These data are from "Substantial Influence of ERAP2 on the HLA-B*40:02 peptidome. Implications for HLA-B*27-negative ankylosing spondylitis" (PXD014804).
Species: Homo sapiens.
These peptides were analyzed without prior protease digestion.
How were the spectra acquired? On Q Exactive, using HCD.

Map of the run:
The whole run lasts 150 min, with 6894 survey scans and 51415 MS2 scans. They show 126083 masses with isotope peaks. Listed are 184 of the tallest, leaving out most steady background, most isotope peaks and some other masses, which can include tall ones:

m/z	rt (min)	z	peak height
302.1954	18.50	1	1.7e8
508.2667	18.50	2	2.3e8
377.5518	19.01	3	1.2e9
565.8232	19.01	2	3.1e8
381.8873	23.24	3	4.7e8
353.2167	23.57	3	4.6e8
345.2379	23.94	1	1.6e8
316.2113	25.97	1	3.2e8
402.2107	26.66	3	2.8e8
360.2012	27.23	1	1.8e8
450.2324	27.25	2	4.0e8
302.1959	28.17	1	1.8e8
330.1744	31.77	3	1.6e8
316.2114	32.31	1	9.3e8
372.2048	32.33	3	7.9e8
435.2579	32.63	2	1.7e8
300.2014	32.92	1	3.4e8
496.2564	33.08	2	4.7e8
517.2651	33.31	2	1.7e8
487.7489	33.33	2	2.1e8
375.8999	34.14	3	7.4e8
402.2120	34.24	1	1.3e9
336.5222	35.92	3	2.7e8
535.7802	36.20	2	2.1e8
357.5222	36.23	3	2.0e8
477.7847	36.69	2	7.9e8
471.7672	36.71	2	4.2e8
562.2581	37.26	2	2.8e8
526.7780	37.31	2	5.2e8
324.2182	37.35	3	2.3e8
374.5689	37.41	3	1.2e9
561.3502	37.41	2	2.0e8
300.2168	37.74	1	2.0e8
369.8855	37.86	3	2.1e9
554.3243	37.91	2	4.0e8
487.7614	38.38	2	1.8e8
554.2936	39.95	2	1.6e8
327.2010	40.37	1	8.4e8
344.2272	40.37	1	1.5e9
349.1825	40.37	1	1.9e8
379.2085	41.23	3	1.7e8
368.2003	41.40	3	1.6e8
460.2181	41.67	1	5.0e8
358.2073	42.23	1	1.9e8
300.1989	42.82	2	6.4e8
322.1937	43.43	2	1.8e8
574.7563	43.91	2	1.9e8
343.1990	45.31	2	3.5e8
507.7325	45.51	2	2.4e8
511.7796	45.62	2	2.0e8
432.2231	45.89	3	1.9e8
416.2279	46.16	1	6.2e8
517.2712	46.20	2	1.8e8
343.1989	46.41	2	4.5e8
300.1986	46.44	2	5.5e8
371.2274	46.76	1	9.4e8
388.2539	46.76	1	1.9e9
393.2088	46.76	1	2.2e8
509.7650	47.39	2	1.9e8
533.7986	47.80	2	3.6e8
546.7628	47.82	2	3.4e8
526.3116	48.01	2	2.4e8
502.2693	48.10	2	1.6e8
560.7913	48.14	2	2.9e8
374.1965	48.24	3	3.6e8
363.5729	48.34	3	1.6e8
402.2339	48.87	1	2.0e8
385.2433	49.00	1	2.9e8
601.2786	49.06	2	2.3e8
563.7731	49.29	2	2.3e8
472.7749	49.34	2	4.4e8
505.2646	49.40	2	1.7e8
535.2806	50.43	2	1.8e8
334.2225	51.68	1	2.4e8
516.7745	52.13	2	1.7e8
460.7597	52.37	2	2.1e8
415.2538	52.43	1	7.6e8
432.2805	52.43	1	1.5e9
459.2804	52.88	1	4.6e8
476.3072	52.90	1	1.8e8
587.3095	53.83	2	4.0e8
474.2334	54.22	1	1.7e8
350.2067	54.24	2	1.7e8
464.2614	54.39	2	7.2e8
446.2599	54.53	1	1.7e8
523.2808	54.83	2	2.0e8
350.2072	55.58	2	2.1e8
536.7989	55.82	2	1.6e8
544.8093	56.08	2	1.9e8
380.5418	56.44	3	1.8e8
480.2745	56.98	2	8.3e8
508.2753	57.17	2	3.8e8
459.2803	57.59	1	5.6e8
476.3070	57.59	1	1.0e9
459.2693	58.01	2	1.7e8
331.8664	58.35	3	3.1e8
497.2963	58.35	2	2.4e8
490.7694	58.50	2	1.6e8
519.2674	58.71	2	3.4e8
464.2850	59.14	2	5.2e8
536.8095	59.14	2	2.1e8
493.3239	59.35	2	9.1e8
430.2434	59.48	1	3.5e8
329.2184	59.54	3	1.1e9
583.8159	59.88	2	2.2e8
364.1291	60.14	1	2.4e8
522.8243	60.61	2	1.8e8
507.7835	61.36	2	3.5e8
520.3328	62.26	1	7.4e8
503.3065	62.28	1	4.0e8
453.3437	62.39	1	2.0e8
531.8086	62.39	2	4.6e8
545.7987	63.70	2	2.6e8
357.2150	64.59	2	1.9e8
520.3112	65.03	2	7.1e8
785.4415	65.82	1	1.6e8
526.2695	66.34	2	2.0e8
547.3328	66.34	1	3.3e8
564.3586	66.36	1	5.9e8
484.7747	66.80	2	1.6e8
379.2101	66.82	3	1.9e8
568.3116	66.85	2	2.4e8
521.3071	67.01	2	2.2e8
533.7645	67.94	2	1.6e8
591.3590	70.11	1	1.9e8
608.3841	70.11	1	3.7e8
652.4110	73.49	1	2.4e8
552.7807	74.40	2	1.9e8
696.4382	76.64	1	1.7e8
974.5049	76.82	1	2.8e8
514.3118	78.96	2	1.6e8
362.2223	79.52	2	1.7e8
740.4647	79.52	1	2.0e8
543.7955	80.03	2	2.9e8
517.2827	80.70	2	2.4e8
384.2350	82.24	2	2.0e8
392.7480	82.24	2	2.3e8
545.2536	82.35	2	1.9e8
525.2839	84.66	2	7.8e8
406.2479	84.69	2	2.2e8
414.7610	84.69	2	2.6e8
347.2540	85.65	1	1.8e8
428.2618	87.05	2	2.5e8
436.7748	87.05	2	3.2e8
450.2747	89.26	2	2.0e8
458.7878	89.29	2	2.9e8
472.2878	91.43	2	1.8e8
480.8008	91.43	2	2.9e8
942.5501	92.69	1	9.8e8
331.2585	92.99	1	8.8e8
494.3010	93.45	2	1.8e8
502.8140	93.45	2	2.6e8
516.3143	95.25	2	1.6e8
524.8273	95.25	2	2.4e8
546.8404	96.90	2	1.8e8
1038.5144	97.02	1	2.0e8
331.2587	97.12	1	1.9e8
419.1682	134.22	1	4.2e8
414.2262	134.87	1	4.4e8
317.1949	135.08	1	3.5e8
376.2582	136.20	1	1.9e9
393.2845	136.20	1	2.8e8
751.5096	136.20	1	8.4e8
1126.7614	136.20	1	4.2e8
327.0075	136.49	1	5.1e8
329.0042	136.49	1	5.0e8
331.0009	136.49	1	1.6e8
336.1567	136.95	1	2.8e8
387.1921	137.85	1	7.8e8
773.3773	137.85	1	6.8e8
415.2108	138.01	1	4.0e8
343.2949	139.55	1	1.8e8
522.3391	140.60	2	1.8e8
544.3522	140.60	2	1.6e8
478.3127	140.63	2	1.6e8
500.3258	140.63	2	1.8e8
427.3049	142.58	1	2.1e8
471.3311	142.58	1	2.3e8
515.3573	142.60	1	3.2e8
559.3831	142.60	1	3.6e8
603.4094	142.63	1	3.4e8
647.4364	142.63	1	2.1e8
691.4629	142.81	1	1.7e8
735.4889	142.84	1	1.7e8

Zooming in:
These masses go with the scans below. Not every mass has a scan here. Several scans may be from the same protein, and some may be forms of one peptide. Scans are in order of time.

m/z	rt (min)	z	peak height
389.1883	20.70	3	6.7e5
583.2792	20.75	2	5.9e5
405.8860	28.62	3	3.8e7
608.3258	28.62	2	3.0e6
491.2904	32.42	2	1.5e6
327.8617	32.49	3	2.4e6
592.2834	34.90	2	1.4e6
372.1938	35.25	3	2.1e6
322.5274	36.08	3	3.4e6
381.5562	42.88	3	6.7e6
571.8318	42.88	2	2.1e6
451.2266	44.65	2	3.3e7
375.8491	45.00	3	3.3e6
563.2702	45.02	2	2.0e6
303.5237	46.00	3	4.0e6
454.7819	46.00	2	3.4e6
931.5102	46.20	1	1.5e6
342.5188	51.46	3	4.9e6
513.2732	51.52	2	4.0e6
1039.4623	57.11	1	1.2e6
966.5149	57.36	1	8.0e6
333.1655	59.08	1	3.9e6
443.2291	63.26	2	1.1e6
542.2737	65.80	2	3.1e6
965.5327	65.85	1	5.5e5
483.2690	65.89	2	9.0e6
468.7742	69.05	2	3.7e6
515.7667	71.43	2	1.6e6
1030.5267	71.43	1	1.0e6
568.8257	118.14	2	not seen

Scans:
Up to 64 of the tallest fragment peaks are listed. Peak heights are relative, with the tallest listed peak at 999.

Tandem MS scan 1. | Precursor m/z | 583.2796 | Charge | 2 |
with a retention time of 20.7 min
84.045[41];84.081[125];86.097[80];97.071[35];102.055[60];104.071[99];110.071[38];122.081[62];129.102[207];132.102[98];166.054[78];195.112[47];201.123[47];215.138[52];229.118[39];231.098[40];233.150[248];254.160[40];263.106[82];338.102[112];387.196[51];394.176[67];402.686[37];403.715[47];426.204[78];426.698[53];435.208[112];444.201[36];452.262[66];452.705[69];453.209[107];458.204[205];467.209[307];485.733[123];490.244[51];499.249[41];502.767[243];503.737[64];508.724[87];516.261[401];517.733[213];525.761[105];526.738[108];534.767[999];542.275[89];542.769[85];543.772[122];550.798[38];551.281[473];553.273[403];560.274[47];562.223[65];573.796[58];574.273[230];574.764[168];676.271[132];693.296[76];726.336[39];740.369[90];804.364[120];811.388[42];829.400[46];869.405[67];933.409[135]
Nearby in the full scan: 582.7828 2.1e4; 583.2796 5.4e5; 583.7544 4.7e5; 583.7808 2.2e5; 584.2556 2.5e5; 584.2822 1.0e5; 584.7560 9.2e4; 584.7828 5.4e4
Peak assignments: 132.102 -> y1, 233.150 -> y2, 562.223 -> b4, 676.271 -> b5, 804.364 -> b6, 402.686 -> b6++, 933.409 -> b7, 467.209 -> b7++, 517.733 -> b8++, 215.138 -> y2-H2O, 740.369 -> b6-CH4SO, 394.176 -> b6-NH3++, 869.405 -> b7-CH4SO, 458.204 -> b7-H2O++, 508.724 -> b8-H2O++, 551.281 -> prec-CH4SO++, 574.273 -> prec-H2O++, 574.764 -> prec-NH3++, 84.045 -> immonium E-H2O, 84.081 -> immonium K-NH3, 86.097 -> immonium L/I, 102.055 -> immonium E
Best match: REM[Oxidation]ENKETL
How sure: 99%
Also possible: none found

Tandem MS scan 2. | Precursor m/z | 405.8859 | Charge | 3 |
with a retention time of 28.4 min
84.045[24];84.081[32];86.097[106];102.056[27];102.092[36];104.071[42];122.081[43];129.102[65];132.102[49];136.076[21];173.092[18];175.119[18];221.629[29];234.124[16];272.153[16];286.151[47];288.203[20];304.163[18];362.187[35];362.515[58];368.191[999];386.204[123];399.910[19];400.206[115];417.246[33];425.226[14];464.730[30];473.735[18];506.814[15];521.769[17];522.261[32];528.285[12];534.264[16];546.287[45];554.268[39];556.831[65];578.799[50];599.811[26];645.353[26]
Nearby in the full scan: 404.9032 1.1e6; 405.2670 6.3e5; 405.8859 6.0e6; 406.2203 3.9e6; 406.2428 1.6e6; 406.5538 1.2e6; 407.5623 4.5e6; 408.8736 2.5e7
Peak assignments: 132.102 -> y1, 288.203 -> y2, 417.246 -> y3, 546.287 -> y4, 645.353 -> y5, 286.151 -> b2, 221.629 -> b3++, 400.206 -> b6++, 464.730 -> b7++, 425.226 -> b3-NH3, 554.268 -> b4-NH3, 534.264 -> b8-NH3++, 84.045 -> immonium E-H2O, 86.097 -> immonium L/I, 102.056 -> immonium E
Best match: REREVEERL
How sure: 99%
Also possible: none found

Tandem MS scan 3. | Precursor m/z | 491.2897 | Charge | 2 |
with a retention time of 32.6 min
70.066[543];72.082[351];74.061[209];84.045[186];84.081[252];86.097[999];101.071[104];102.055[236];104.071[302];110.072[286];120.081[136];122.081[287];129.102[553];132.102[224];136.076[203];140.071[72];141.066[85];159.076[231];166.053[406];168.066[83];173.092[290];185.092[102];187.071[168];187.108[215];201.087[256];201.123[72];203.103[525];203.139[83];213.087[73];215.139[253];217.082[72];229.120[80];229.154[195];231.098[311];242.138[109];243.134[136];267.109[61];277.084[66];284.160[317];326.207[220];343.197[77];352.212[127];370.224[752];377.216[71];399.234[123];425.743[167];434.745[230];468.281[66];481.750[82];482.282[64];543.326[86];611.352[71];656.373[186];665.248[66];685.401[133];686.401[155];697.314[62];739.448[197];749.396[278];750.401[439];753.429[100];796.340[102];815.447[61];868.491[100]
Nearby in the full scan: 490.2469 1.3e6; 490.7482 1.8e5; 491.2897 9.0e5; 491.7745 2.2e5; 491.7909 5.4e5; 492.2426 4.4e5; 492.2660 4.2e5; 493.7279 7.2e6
Peak assignments: 132.102 -> y1, 229.154 -> y2, 326.207 -> y3, 611.352 -> y5, 739.448 -> y6, 370.224 -> y6++, 868.491 -> y7, 434.745 -> y7++, 243.134 -> b2, 656.373 -> b5, 753.429 -> b6, 377.216 -> b6++, 425.743 -> b7++, 215.139 -> a2, 482.282 -> prec-H2O++, 70.066 -> immonium P, 84.045 -> immonium E-H2O, 84.081 -> immonium K-NH3, 86.097 -> immonium L/I, 102.055 -> immonium E
Best match: LEKREPPL
How sure: 99%
Also possible: none found

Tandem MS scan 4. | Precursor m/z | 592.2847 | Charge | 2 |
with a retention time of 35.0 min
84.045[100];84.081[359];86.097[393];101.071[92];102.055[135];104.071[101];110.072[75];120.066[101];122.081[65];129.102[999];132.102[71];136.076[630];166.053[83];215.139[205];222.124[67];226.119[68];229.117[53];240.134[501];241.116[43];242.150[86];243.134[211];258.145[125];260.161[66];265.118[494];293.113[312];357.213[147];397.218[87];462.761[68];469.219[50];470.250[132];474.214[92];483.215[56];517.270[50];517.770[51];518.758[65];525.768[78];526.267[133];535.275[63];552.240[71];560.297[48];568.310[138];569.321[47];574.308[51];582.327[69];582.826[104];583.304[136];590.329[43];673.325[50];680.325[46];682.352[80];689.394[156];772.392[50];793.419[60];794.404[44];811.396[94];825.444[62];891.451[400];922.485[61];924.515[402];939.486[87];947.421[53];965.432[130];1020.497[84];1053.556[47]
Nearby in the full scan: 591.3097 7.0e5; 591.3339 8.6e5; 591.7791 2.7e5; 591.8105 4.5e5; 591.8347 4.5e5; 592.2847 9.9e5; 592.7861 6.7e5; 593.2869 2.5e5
Peak assignments: 120.066 -> y1, 590.329 -> y5, 689.394 -> y6, 891.451 -> y8, 1020.497 -> y9, 293.113 -> b2, 965.432 -> b8, 483.215 -> b8++, 102.055 -> y1-H2O, 947.421 -> b8-H2O, 474.214 -> b8-H2O++, 265.118 -> a2, 84.045 -> immonium E-H2O, 136.076 -> immonium Y
Best match: YESDVRNTVT
How sure: 99%
Also possible: none found
Likely interfering peptide: IEKEGVEHQL, charge 2, m/z 591.31; its peaks: 132.102 -> y1, 243.134 -> b2, 260.161 -> y2, 397.218 -> y3, 682.352 -> y6, 811.396 -> y7, 939.486 -> y8

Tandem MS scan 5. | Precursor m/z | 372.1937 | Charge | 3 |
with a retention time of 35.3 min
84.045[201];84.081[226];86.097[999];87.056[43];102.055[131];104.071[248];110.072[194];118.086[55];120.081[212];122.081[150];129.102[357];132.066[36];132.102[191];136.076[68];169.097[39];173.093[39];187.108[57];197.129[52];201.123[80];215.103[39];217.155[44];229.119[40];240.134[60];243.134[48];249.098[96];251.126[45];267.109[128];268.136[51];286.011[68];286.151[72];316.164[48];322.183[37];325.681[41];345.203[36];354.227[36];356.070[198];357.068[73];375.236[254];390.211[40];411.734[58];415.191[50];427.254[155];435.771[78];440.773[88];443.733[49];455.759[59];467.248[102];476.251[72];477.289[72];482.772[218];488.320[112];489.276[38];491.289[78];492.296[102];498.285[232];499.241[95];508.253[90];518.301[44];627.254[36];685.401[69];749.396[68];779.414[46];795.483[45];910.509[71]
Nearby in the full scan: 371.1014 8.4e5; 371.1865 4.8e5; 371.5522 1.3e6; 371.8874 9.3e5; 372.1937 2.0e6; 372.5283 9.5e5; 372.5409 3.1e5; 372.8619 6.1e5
Peak assignments: 132.102 -> y1, 375.236 -> y3, 488.320 -> y4, 749.396 -> y6, 443.733 -> y7++, 508.253 -> y8++, 229.119 -> b2, 627.254 -> b5, 685.401 -> y6-CH4SO, 411.734 -> y7-CH4SO++, 476.251 -> y8-CH4SO++, 201.123 -> a2, 84.045 -> immonium E-H2O, 86.097 -> immonium L/I, 87.056 -> immonium N, 102.055 -> immonium E, 110.072 -> immonium H
Best match: VEHNM[Oxidation]ISRL
How sure: 99%
Also possible: none found

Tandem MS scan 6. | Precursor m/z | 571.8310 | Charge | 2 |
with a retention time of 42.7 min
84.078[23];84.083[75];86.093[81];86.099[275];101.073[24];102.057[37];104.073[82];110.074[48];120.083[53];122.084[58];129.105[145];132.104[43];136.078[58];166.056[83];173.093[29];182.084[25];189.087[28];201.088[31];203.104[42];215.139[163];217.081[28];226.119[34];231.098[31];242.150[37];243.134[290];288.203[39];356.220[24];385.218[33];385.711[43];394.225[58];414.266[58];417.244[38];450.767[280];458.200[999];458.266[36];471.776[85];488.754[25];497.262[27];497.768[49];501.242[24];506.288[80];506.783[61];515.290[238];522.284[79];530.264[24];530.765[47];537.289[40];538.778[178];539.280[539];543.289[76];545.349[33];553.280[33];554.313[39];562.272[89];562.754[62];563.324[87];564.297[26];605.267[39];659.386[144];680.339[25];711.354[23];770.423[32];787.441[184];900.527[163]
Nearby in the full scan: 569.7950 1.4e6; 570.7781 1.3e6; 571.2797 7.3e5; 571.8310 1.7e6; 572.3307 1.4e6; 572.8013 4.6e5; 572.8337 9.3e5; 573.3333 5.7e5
Peak assignments: 132.104 -> y1, 288.203 -> y2, 417.244 -> y3, 545.349 -> y4, 659.386 -> y5, 787.441 -> y6, 394.225 -> y6++, 900.527 -> y7, 450.767 -> y7++, 515.290 -> y8++, 243.134 -> b2, 356.220 -> b3, 506.288 -> b8++, 770.423 -> y6-NH3, 385.218 -> y6-H2O++, 385.711 -> y6-NH3++, 506.783 -> y8-NH3++, 497.768 -> b8-NH3++, 215.139 -> a2, 563.324 -> prec-NH3++, 86.099 -> immonium L/I
Best match: LEIQNKERL
How sure: 99%
Also possible: none found

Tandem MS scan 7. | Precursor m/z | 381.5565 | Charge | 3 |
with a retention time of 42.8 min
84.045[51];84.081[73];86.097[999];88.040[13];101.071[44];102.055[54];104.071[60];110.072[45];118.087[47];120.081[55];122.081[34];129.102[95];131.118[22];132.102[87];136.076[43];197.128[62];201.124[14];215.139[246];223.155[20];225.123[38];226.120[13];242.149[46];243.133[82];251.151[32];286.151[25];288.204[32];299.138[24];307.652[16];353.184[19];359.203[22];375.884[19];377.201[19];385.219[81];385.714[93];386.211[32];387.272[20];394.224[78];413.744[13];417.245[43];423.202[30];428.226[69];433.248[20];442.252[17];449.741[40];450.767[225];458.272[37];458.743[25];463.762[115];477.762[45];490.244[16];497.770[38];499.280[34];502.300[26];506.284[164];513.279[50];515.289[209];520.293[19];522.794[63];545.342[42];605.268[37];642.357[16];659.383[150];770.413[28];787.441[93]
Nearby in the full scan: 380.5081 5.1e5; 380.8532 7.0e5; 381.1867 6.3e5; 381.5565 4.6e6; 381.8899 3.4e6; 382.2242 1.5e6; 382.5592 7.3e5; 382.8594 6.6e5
The same neutral mass as scan 6, in a different charge state and at about the same time. Recurring here: that scan's y2, y3, y4, y5, y6, y6++, y7++ and y8++.
Peak assignments: 132.102 -> y1, 288.204 -> y2, 417.245 -> y3, 545.342 -> y4, 659.383 -> y5, 787.441 -> y6, 394.224 -> y6++, 450.767 -> y7++, 515.289 -> y8++, 243.133 -> b2, 428.226 -> b7++, 506.284 -> b8++, 642.357 -> y5-NH3, 770.413 -> y6-NH3, 385.219 -> y6-H2O++, 385.714 -> y6-NH3++, 442.252 -> y7-NH3++, 225.123 -> b2-H2O, 497.770 -> b8-NH3++, 215.139 -> a2, 375.884 -> prec-NH3+++, 242.149 -> internal IQ, 286.151 -> internal ER, 84.045 -> immonium E-H2O, 84.081 -> immonium K-NH3, 86.097 -> immonium L/I, 101.071 -> immonium Q, 102.055 -> immonium E
Best match: LEIQNKERL
How sure: 99%
Also possible: none found

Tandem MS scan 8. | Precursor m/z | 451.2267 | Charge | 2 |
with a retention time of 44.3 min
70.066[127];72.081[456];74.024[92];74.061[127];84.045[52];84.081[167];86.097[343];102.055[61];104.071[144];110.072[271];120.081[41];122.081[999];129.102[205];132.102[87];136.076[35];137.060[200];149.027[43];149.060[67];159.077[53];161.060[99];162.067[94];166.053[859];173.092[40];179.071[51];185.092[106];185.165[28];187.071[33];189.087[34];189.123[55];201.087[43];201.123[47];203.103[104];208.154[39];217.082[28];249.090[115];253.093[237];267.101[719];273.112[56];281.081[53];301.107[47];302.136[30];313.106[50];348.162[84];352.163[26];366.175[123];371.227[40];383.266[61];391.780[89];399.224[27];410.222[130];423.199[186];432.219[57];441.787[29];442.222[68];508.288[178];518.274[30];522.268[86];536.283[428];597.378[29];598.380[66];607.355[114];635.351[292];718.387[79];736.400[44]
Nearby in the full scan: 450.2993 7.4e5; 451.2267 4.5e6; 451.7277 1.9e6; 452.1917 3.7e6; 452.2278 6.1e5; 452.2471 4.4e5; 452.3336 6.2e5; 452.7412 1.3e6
Peak assignments: 166.053 -> y1, 267.101 -> y2, 423.199 -> b4, 536.283 -> b5, 635.351 -> b6, 736.400 -> b7, 102.055 -> y1-CH4SO, 203.103 -> y2-CH4SO, 249.090 -> y2-H2O, 348.162 -> y3-H2O, 518.274 -> b5-H2O, 718.387 -> b7-H2O, 508.288 -> a5, 607.355 -> a6, 442.222 -> prec-H2O++, 201.123 -> internal VT, 72.081 -> immonium V, 74.061 -> immonium T, 86.097 -> immonium L/I, 110.072 -> immonium H
Best match: DGLHLVTM[Oxidation]
How sure: 80%
Also possible: none found

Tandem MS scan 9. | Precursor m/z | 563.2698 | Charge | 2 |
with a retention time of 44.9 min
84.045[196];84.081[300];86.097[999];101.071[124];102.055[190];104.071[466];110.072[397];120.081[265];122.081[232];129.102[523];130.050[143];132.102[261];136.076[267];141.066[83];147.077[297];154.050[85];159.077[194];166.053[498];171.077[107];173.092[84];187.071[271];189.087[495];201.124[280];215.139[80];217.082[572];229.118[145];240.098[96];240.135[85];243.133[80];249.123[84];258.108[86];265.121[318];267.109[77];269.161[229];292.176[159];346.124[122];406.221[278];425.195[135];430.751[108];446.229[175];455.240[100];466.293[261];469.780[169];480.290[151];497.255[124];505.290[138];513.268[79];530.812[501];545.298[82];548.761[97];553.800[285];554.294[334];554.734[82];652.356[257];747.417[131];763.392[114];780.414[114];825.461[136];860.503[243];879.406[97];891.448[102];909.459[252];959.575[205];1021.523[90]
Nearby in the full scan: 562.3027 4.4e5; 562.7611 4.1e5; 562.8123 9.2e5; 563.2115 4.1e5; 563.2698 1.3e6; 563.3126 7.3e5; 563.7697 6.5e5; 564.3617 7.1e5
Peak assignments: 132.102 -> y1, 269.161 -> y2, 406.221 -> y3, 505.290 -> y4, 652.356 -> y5, 780.414 -> y6, 909.459 -> y7, 217.082 -> b2, 346.124 -> b3, 763.392 -> y6-NH3, 891.448 -> y7-H2O, 446.229 -> y7-H2O++, 189.087 -> a2, 84.045 -> immonium E-H2O, 86.097 -> immonium L/I, 101.071 -> immonium Q, 102.055 -> immonium E, 110.072 -> immonium H, 120.081 -> immonium F
Best match: SEEQFVHHI
How sure: 99%
Also possible: none found

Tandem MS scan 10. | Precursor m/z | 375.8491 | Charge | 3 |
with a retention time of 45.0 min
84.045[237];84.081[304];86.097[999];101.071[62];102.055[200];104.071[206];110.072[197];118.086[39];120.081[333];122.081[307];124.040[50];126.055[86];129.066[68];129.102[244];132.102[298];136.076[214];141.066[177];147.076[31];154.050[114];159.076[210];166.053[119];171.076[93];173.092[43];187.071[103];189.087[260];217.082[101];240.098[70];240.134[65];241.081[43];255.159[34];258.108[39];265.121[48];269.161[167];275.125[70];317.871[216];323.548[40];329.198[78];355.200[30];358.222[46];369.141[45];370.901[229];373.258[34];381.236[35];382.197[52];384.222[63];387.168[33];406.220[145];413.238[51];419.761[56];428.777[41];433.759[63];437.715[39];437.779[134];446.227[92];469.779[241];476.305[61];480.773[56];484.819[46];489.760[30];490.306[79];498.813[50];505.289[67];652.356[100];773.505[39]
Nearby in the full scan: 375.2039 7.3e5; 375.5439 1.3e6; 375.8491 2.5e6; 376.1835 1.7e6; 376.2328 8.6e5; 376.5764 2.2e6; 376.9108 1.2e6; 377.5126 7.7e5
The same neutral mass as scan 9, at another charge and at about the same time. The peaks in common include that scan's b2, y1, y2, y3, y4 and y5.
Peak assignments: 132.102 -> y1, 269.161 -> y2, 406.220 -> y3, 505.289 -> y4, 652.356 -> y5, 217.082 -> b2, 382.197 -> y6-NH3++, 446.227 -> y7-H2O++, 189.087 -> a2, 84.045 -> immonium E-H2O, 86.097 -> immonium L/I, 101.071 -> immonium Q, 102.055 -> immonium E, 110.072 -> immonium H, 120.081 -> immonium F
Best match: SEEQFVHHI
How sure: 99%
Also possible: none found

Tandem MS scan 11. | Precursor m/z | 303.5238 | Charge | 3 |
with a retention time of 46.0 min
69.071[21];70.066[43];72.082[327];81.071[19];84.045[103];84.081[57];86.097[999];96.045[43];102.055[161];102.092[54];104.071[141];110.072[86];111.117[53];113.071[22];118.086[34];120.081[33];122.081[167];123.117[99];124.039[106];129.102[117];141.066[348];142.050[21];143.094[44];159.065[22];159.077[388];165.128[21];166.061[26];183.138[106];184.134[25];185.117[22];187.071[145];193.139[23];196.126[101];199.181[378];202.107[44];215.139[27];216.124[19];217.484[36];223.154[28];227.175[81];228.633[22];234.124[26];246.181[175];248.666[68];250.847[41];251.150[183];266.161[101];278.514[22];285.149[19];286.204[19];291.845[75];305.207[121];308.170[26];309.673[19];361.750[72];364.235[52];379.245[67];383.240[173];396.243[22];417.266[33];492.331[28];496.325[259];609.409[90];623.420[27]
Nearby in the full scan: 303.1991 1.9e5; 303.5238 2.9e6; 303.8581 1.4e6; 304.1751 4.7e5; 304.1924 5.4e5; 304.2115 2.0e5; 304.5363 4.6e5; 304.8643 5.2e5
Peak assignments: 118.086 -> y1, 246.181 -> y2, 383.240 -> y3, 496.325 -> y4, 248.666 -> y4++, 609.409 -> y5, 305.207 -> y5++, 361.750 -> y6++, 187.071 -> b2, 396.243 -> b7++, 417.266 -> y7-H2O++, 159.077 -> a2, 199.181 -> internal LI-CO, 223.154 -> internal LH-CO, 227.175 -> internal LI, 251.150 -> internal LH, 266.161 -> internal HK, 364.235 -> internal ILH, 379.245 -> internal LHK, 492.331 -> internal ILHK, 72.082 -> immonium V, 84.045 -> immonium E-H2O, 84.081 -> immonium K-NH3, 86.097 -> immonium L/I, 102.055 -> immonium E, 110.072 -> immonium H
Best match: GELILHKV
How sure: 99%
Also possible: none found

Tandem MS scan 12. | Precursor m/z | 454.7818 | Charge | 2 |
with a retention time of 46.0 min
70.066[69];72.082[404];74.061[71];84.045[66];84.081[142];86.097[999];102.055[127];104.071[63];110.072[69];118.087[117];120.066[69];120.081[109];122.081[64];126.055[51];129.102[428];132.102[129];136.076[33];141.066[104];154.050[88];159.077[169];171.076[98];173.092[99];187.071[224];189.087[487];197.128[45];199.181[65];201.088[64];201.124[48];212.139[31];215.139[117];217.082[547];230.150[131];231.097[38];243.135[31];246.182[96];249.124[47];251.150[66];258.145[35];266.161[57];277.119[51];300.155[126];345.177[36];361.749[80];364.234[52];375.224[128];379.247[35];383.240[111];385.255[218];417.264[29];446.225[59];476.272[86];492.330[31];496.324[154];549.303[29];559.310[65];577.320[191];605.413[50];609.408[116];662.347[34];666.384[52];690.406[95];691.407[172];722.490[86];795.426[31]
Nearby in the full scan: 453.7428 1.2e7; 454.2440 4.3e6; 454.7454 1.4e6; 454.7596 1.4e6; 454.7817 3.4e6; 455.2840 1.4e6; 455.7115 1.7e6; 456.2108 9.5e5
The same neutral mass as scan 11, in a different charge state and at about the same time. Recurring here: scan 11's b2, y1, y2, y3, y4, y5 and y6++.
Peak assignments: 118.087 -> y1, 246.182 -> y2, 383.240 -> y3, 496.324 -> y4, 609.408 -> y5, 722.490 -> y6, 361.749 -> y6++, 187.071 -> b2, 300.155 -> b3, 417.264 -> y7-H2O++, 159.077 -> a2, 364.234 -> internal ILH, 379.247 -> internal LHK, 492.330 -> internal ILHK, 72.082 -> immonium V, 84.045 -> immonium E-H2O, 84.081 -> immonium K-NH3, 86.097 -> immonium L/I, 102.055 -> immonium E, 110.072 -> immonium H
Best match: GELILHKV
How sure: 99%
Also possible: none found
Likely interfering peptide: SEITTKDL, charge 2, m/z 453.74; its peaks: 132.102 -> y1, 217.082 -> b2, 375.224 -> y3, 476.272 -> y4, 577.320 -> y5, 690.406 -> y6

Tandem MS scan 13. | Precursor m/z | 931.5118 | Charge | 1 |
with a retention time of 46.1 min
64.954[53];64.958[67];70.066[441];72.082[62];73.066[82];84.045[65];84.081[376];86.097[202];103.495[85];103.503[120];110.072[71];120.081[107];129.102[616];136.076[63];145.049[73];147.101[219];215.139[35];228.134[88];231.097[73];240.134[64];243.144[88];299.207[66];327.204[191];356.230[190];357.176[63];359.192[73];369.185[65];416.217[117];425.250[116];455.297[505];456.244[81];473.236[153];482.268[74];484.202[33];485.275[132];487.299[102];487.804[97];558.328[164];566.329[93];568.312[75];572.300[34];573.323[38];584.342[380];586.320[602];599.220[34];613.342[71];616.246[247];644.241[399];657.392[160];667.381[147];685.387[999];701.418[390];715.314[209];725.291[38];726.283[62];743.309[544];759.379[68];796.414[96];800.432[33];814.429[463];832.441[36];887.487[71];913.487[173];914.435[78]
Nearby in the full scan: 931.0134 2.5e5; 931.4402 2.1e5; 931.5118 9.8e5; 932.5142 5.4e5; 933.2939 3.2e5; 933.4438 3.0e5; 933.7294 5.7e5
Peak assignments: 573.323 -> y6, 701.418 -> y7, 231.097 -> b2, 359.192 -> b3, 416.217 -> b4, 473.236 -> b5, 586.320 -> b6, 685.387 -> b7, 814.429 -> b8, 568.312 -> b6-H2O, 667.381 -> b7-H2O, 796.414 -> b8-H2O, 558.328 -> a6, 657.392 -> a7, 228.134 -> internal GGL, 243.144 -> internal KGG, 327.204 -> internal GGLV, 356.230 -> internal KGGL, 72.082 -> immonium V, 84.045 -> immonium E-H2O, 84.081 -> immonium K-NH3, 86.097 -> immonium L/I
Best match: TEKGGLVEV
How sure: 99%
Also possible: none found

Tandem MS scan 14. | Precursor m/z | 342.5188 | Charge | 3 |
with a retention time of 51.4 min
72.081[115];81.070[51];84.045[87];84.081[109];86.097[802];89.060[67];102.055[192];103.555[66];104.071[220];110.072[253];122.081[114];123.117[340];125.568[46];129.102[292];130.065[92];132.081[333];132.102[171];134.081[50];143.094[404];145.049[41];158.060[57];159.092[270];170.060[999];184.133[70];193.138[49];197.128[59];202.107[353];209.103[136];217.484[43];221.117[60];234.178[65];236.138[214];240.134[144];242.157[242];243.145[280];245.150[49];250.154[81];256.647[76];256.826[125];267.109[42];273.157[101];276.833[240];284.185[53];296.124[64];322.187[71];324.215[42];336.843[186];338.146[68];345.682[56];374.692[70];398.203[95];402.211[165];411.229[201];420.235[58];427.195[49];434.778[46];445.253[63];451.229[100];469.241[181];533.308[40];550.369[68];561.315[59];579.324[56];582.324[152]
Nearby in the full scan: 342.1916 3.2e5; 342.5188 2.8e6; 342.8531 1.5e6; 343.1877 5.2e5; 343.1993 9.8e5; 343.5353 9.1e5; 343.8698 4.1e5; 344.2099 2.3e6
Peak assignments: 132.102 -> y1, 398.203 -> y3, 469.241 -> y4, 582.324 -> y5, 420.235 -> y7++, 451.229 -> y4-H2O, 411.229 -> y7-H2O++, 427.195 -> b3-NH3, 374.692 -> b6-NH3++, 336.843 -> prec-NH3+++, 322.187 -> internal IAH, 338.146 -> internal AHE, 84.045 -> immonium E-H2O, 84.081 -> immonium K-NH3, 86.097 -> immonium L/I, 102.055 -> immonium E, 110.072 -> immonium H, 159.092 -> immonium W
Best match: WEKIAHEL
How sure: 99%
Also possible: none found

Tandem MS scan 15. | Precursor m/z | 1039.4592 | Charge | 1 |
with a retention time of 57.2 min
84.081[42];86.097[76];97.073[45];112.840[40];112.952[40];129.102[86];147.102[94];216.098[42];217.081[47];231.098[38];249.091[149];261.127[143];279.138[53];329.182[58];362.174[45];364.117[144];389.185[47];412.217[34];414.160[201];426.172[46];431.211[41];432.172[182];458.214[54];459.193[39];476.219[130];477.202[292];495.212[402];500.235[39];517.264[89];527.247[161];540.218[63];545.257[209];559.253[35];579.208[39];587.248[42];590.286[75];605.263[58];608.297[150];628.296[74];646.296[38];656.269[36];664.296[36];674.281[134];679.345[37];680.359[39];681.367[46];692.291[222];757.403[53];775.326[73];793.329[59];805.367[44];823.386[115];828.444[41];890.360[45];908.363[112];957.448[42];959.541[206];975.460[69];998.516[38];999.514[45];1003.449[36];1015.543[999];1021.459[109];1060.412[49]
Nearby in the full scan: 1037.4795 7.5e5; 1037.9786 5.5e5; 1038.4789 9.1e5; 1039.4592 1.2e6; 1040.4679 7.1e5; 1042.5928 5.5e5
Peak assignments: 495.212 -> y4, 608.297 -> y5, 823.386 -> y8, 217.081 -> b2, 432.172 -> b5, 545.257 -> b6, 692.291 -> b7, 908.363 -> b9, 431.211 -> y4-CH4SO, 477.202 -> y4-H2O, 590.286 -> y5-H2O, 805.367 -> y8-H2O, 414.160 -> b5-H2O, 527.247 -> b6-H2O, 628.296 -> b7-CH4SO, 674.281 -> b7-H2O, 775.326 -> b8-H2O, 890.360 -> b9-H2O, 517.264 -> a6, 664.296 -> a7, 975.460 -> prec-CH4SO, 1021.459 -> prec-H2O, 216.098 -> internal SGA, 329.182 -> internal SGAI, 362.174 -> internal IM[Oxidation]T, 364.117 -> internal M[Oxidation]TD, 389.185 -> internal GAIM[Oxidation], 86.097 -> immonium L/I
Best match: SESGAIM[Oxidation]TDL
How sure: 99%
Also possible: none found

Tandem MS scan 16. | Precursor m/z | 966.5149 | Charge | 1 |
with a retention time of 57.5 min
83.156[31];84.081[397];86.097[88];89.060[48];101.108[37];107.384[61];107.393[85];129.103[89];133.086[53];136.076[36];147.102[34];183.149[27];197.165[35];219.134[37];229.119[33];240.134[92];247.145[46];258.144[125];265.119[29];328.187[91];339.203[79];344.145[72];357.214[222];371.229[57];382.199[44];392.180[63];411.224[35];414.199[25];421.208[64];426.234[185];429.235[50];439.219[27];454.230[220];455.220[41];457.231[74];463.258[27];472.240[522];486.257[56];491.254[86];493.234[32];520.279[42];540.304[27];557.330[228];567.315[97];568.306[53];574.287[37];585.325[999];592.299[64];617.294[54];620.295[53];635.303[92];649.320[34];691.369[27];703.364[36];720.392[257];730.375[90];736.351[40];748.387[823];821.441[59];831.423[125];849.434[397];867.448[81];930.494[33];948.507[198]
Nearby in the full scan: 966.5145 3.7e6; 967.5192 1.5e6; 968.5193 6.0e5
Peak assignments: 219.134 -> y2, 382.199 -> y3, 258.144 -> b2, 357.214 -> b3, 472.240 -> b4, 585.325 -> b5, 748.387 -> b6, 849.434 -> b7, 592.299 -> y5-H2O, 691.369 -> y6-H2O, 454.230 -> b4-H2O, 567.315 -> b5-H2O, 730.375 -> b6-H2O, 831.423 -> b7-H2O, 101.108 -> a1, 557.330 -> a5, 720.392 -> a6, 821.441 -> a7, 948.507 -> prec-H2O, 229.119 -> internal EV, 265.119 -> internal YT, 328.187 -> internal VDI, 344.145 -> internal EVD, 392.180 -> internal DIY, 457.231 -> internal EVDI, 84.081 -> immonium K-NH3, 86.097 -> immonium L/I, 136.076 -> immonium Y
Best match: KEVDIYTV
How sure: 99%
Also possible: none found

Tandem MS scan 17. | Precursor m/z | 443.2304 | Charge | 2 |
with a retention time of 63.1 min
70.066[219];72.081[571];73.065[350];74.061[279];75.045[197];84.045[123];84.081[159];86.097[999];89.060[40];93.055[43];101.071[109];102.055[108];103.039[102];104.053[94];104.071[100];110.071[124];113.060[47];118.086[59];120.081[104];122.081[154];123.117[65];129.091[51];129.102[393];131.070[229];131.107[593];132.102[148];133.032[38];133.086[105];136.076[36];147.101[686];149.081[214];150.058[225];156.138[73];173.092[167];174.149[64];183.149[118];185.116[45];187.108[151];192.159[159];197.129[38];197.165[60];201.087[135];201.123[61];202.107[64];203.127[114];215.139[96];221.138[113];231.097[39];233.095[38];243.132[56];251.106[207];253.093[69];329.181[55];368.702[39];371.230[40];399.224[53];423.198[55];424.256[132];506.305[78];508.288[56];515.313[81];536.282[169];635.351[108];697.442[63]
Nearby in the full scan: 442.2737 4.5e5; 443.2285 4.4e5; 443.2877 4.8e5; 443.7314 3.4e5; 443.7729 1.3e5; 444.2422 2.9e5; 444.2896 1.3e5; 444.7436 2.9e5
Peak assignments: 150.058 -> y1, 251.106 -> y2, 253.093 -> b2, 423.198 -> b4, 536.282 -> b5, 635.351 -> b6, 368.702 -> b7++, 233.095 -> y2-H2O, 508.288 -> a5, 371.230 -> internal GIVT, 399.224 -> internal DIGI, 72.081 -> immonium V, 74.061 -> immonium T, 86.097 -> immonium L/I, 104.053 -> immonium M, 110.071 -> immonium H
Best match: HDIGIVTM
How sure: 85%
Also possible: DGLHLVTM (prob. 10%)
Different peptides fit this precursor.

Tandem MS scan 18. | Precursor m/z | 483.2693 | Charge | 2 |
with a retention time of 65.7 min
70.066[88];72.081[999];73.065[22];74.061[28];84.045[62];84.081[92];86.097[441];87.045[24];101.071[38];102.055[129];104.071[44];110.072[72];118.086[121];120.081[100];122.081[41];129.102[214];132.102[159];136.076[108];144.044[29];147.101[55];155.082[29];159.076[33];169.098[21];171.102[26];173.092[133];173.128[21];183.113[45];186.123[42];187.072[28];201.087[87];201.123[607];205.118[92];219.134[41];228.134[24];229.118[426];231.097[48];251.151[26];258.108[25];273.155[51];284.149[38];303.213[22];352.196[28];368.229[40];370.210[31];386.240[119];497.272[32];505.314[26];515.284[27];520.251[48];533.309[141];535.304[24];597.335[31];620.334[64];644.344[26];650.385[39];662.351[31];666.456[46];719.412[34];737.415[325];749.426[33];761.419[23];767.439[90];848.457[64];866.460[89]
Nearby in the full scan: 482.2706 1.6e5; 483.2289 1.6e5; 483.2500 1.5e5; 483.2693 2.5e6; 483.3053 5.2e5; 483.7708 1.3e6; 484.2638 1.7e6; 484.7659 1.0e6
Peak assignments: 118.086 -> y1, 205.118 -> y2, 650.385 -> y6, 737.415 -> y7, 866.460 -> y8, 229.118 -> b2, 761.419 -> b7, 848.457 -> b8, 719.412 -> y7-H2O, 201.123 -> a2, 186.123 -> internal GK, 273.155 -> internal SGK, 386.240 -> internal SGKL, 72.081 -> immonium V, 84.045 -> immonium E-H2O, 84.081 -> immonium K-NH3, 86.097 -> immonium L/I, 102.055 -> immonium E, 120.081 -> immonium F
Best match: VESGKLFSV
How sure: 90%
Also possible: none found

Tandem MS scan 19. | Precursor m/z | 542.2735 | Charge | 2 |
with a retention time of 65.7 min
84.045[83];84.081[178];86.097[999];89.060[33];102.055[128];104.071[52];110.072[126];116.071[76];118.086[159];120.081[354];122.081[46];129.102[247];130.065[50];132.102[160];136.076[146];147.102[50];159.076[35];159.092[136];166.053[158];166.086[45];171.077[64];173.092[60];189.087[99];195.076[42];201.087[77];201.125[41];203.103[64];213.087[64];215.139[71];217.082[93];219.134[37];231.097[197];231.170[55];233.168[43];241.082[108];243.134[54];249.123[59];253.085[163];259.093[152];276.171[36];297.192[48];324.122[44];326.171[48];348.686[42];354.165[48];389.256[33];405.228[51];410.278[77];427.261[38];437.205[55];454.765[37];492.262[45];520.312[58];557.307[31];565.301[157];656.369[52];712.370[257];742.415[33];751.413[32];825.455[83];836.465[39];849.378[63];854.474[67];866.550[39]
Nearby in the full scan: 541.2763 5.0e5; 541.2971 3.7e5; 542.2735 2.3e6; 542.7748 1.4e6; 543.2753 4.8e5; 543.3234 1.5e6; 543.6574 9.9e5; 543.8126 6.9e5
Peak assignments: 166.053 -> y1, 253.085 -> y2, 324.122 -> y3, 437.205 -> y4, 565.301 -> y5, 712.370 -> y6, 825.455 -> y7, 259.093 -> b2, 189.087 -> y2-CH4SO, 241.082 -> b2-H2O, 354.165 -> b3-H2O, 742.415 -> b6-H2O, 102.055 -> a1, 231.097 -> a2, 159.076 -> internal AS, 215.139 -> internal EI-CO, 243.134 -> internal EI, 276.171 -> internal FK, 389.256 -> internal IFK, 84.045 -> immonium E-H2O, 84.081 -> immonium K-NH3, 86.097 -> immonium L/I, 120.081 -> immonium F
Best match: EEIFKIASM[Oxidation]
How sure: 99%
Also possible: none found

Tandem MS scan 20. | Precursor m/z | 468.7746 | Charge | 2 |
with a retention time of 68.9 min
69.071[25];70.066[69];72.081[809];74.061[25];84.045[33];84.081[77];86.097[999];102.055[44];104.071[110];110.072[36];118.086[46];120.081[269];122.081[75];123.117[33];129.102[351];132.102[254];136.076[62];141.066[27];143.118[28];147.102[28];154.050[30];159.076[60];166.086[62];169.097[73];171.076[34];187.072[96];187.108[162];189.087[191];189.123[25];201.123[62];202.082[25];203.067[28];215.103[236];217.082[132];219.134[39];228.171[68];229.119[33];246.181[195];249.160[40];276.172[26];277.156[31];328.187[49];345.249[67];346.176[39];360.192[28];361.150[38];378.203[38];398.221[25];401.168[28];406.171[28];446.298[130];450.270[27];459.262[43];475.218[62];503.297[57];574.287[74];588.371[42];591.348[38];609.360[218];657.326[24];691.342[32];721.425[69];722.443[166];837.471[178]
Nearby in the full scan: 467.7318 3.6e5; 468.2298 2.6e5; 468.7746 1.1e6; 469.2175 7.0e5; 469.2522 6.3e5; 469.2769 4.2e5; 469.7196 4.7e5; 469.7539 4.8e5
Peak assignments: 118.086 -> y1, 246.181 -> y2, 345.249 -> y3, 446.298 -> y4, 609.360 -> y5, 722.443 -> y6, 837.471 -> y7, 215.103 -> b2, 328.187 -> b3, 228.171 -> y2-H2O, 591.348 -> y5-H2O, 574.287 -> b5-H2O, 187.108 -> a2, 201.123 -> internal TV, 229.119 -> internal DI, 249.160 -> internal IY-CO, 277.156 -> internal IY, 360.192 -> internal IYT-H2O, 378.203 -> internal IYT, 72.081 -> immonium V, 74.061 -> immonium T, 84.081 -> immonium K-NH3, 86.097 -> immonium L/I, 136.076 -> immonium Y
Best match: VDIYTVKV
How sure: 99%
Also possible: none found

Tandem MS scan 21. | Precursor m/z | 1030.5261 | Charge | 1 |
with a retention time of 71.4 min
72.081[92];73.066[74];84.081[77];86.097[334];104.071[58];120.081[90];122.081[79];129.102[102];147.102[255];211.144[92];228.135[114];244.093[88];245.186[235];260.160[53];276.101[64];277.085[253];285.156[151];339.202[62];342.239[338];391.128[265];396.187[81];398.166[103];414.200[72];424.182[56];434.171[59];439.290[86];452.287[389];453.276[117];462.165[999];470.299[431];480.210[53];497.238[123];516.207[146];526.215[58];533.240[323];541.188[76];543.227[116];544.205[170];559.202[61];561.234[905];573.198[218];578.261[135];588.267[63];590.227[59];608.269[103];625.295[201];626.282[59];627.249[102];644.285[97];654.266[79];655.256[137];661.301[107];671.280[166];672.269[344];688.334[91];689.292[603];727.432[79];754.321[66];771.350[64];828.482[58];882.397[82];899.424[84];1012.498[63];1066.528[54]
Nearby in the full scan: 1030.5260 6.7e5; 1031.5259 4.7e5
Peak assignments: 245.186 -> y2, 342.239 -> y3, 470.299 -> y4, 277.085 -> b2, 391.128 -> b3, 462.165 -> b4, 561.234 -> b5, 689.292 -> b6, 899.424 -> b8, 452.287 -> y4-H2O, 453.276 -> y4-NH3, 398.166 -> b4-CH4SO, 497.238 -> b5-CH4SO, 543.227 -> b5-H2O, 544.205 -> b5-NH3, 625.295 -> b6-CH4SO, 671.280 -> b6-H2O, 672.269 -> b6-NH3, 882.397 -> b8-NH3, 434.171 -> a4, 533.240 -> a5, 661.301 -> a6, 211.144 -> internal PL, 228.135 -> internal VQ, 244.093 -> internal EN, 285.156 -> internal NAV, 339.202 -> internal QPL, 414.200 -> internal ENAV, 72.081 -> immonium V, 86.097 -> immonium L/I
Best match: M[Oxidation]ENAVQPLL
How sure: 99%
Also possible: none found

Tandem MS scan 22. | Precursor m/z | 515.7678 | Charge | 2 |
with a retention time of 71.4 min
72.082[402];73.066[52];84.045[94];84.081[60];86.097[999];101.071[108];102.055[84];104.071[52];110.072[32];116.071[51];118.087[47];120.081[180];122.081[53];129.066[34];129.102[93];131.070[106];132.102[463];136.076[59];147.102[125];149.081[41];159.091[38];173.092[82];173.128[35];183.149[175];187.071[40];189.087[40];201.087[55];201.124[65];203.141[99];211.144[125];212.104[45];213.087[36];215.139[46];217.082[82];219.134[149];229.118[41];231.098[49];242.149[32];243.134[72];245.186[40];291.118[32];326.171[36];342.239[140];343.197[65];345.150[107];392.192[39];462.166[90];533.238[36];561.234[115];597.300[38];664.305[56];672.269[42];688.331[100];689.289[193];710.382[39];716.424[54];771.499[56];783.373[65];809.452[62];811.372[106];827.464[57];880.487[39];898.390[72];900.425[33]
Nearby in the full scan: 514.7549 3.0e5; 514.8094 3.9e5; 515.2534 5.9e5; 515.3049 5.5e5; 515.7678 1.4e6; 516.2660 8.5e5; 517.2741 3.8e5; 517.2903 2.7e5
Same neutral mass as scan 21, at another charge and at about the same time. Recurring here: that scan's b4, b5, b6, y2 and y3.
Peak assignments: 132.102 -> y1, 245.186 -> y2, 342.239 -> y3, 462.166 -> b4, 561.234 -> b5, 689.289 -> b6, 213.087 -> b2-CH4SO, 672.269 -> b6-NH3, 533.238 -> a5, 183.149 -> internal PL-CO, 211.144 -> internal PL, 72.082 -> immonium V, 84.045 -> immonium E-H2O, 86.097 -> immonium L/I, 101.071 -> immonium Q, 102.055 -> immonium E
Best match: M[Oxidation]ENAVQPLL
How sure: 99%
Also possible: none found

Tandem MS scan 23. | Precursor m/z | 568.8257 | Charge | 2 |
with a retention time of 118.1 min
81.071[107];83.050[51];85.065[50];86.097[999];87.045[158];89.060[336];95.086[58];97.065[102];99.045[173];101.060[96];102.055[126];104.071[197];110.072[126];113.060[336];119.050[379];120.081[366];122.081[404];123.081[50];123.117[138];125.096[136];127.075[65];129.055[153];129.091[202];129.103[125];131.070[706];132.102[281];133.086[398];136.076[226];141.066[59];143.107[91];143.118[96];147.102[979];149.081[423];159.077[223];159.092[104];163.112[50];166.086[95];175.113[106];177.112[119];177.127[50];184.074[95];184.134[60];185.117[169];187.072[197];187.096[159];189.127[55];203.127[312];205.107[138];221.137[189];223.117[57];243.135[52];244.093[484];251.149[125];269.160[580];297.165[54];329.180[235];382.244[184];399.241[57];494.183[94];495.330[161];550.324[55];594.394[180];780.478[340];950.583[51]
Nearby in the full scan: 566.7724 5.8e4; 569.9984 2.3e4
Peak assignments: 132.102 -> y1, 269.160 -> y2, 382.244 -> y3, 495.330 -> y4, 594.394 -> y5, 780.478 -> y6, 950.583 -> y8, 187.072 -> b2, 244.093 -> b3, 251.149 -> y2-H2O, 159.077 -> a2, 399.241 -> internal LWV, 86.097 -> immonium L/I, 102.055 -> immonium E, 110.072 -> immonium H, 159.092 -> immonium W
Best match: GEGLWVILHL
How sure: 99%
Also possible: none found

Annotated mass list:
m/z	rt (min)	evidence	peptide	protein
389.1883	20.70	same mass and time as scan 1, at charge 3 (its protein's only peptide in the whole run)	REM[Oxidation]ENKETL	MAP3K1 (rests on one peptide)
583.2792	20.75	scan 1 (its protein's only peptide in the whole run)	REM[Oxidation]ENKETL	MAP3K1 (rests on one peptide)
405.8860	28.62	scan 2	REREVEERL	EIF4B
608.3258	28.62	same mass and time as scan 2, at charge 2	REREVEERL	EIF4B
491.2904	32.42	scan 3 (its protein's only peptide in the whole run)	LEKREPPL	XPA (rests on one peptide)
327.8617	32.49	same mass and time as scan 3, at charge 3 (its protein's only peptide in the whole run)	LEKREPPL	XPA (rests on one peptide)
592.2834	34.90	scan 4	YESDVRNTVT	PNPLA8
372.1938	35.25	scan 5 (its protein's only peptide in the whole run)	VEHNM[Oxidation]ISRL	SETX (rests on one peptide)
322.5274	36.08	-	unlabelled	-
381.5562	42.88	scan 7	LEIQNKERL	CENPP
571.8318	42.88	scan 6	LEIQNKERL	CENPP
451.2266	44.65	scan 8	DGLHLVTM[Oxidation] (uncertain)	-
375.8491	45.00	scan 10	SEEQFVHHI	REST
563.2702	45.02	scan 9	SEEQFVHHI	REST
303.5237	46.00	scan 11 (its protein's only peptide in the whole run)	GELILHKV	FASTKD5 (rests on one peptide)
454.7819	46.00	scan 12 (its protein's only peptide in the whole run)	GELILHKV	FASTKD5 (rests on one peptide)
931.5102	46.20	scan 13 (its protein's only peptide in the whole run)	TEKGGLVEV	ARID3A (rests on one peptide)
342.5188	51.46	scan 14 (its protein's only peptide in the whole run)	WEKIAHEL	DNAJC1 (rests on one peptide)
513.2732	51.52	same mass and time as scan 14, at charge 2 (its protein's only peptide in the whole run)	WEKIAHEL	DNAJC1 (rests on one peptide)
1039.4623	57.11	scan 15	SESGAIM[Oxidation]TDL	PDCL3
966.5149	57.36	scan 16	KEVDIYTV	PRMT1 (or a close relative)
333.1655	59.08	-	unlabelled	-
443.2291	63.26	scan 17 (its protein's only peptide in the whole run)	HDIGIVTM	ADA2 (rests on one peptide)
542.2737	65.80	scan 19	EEIFKIASM[Oxidation]	VPS16
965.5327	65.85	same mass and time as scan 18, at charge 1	VESGKLFSV	NUP160
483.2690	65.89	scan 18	VESGKLFSV	NUP160
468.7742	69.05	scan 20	VDIYTVKV	PRMT1
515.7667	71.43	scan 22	M[Oxidation]ENAVQPLL	COG5
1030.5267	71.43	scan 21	M[Oxidation]ENAVQPLL	COG5
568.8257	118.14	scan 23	GEGLWVILHL	PDCL3

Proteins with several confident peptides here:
- Scans 15 and 23: 2 peptides of Phosducin-like protein 3 (PDCL3, Q9H2J4). These scans cover residues 110-119 and 199-208 of its 239 residues.
- Scans 16 and 20: 2 peptides of Protein arginine N-methyltransferase 1 (PRMT1, Q99873). These scans cover residues 253-262 of its 371 residues. 1 of the peptides could also come from a close relative.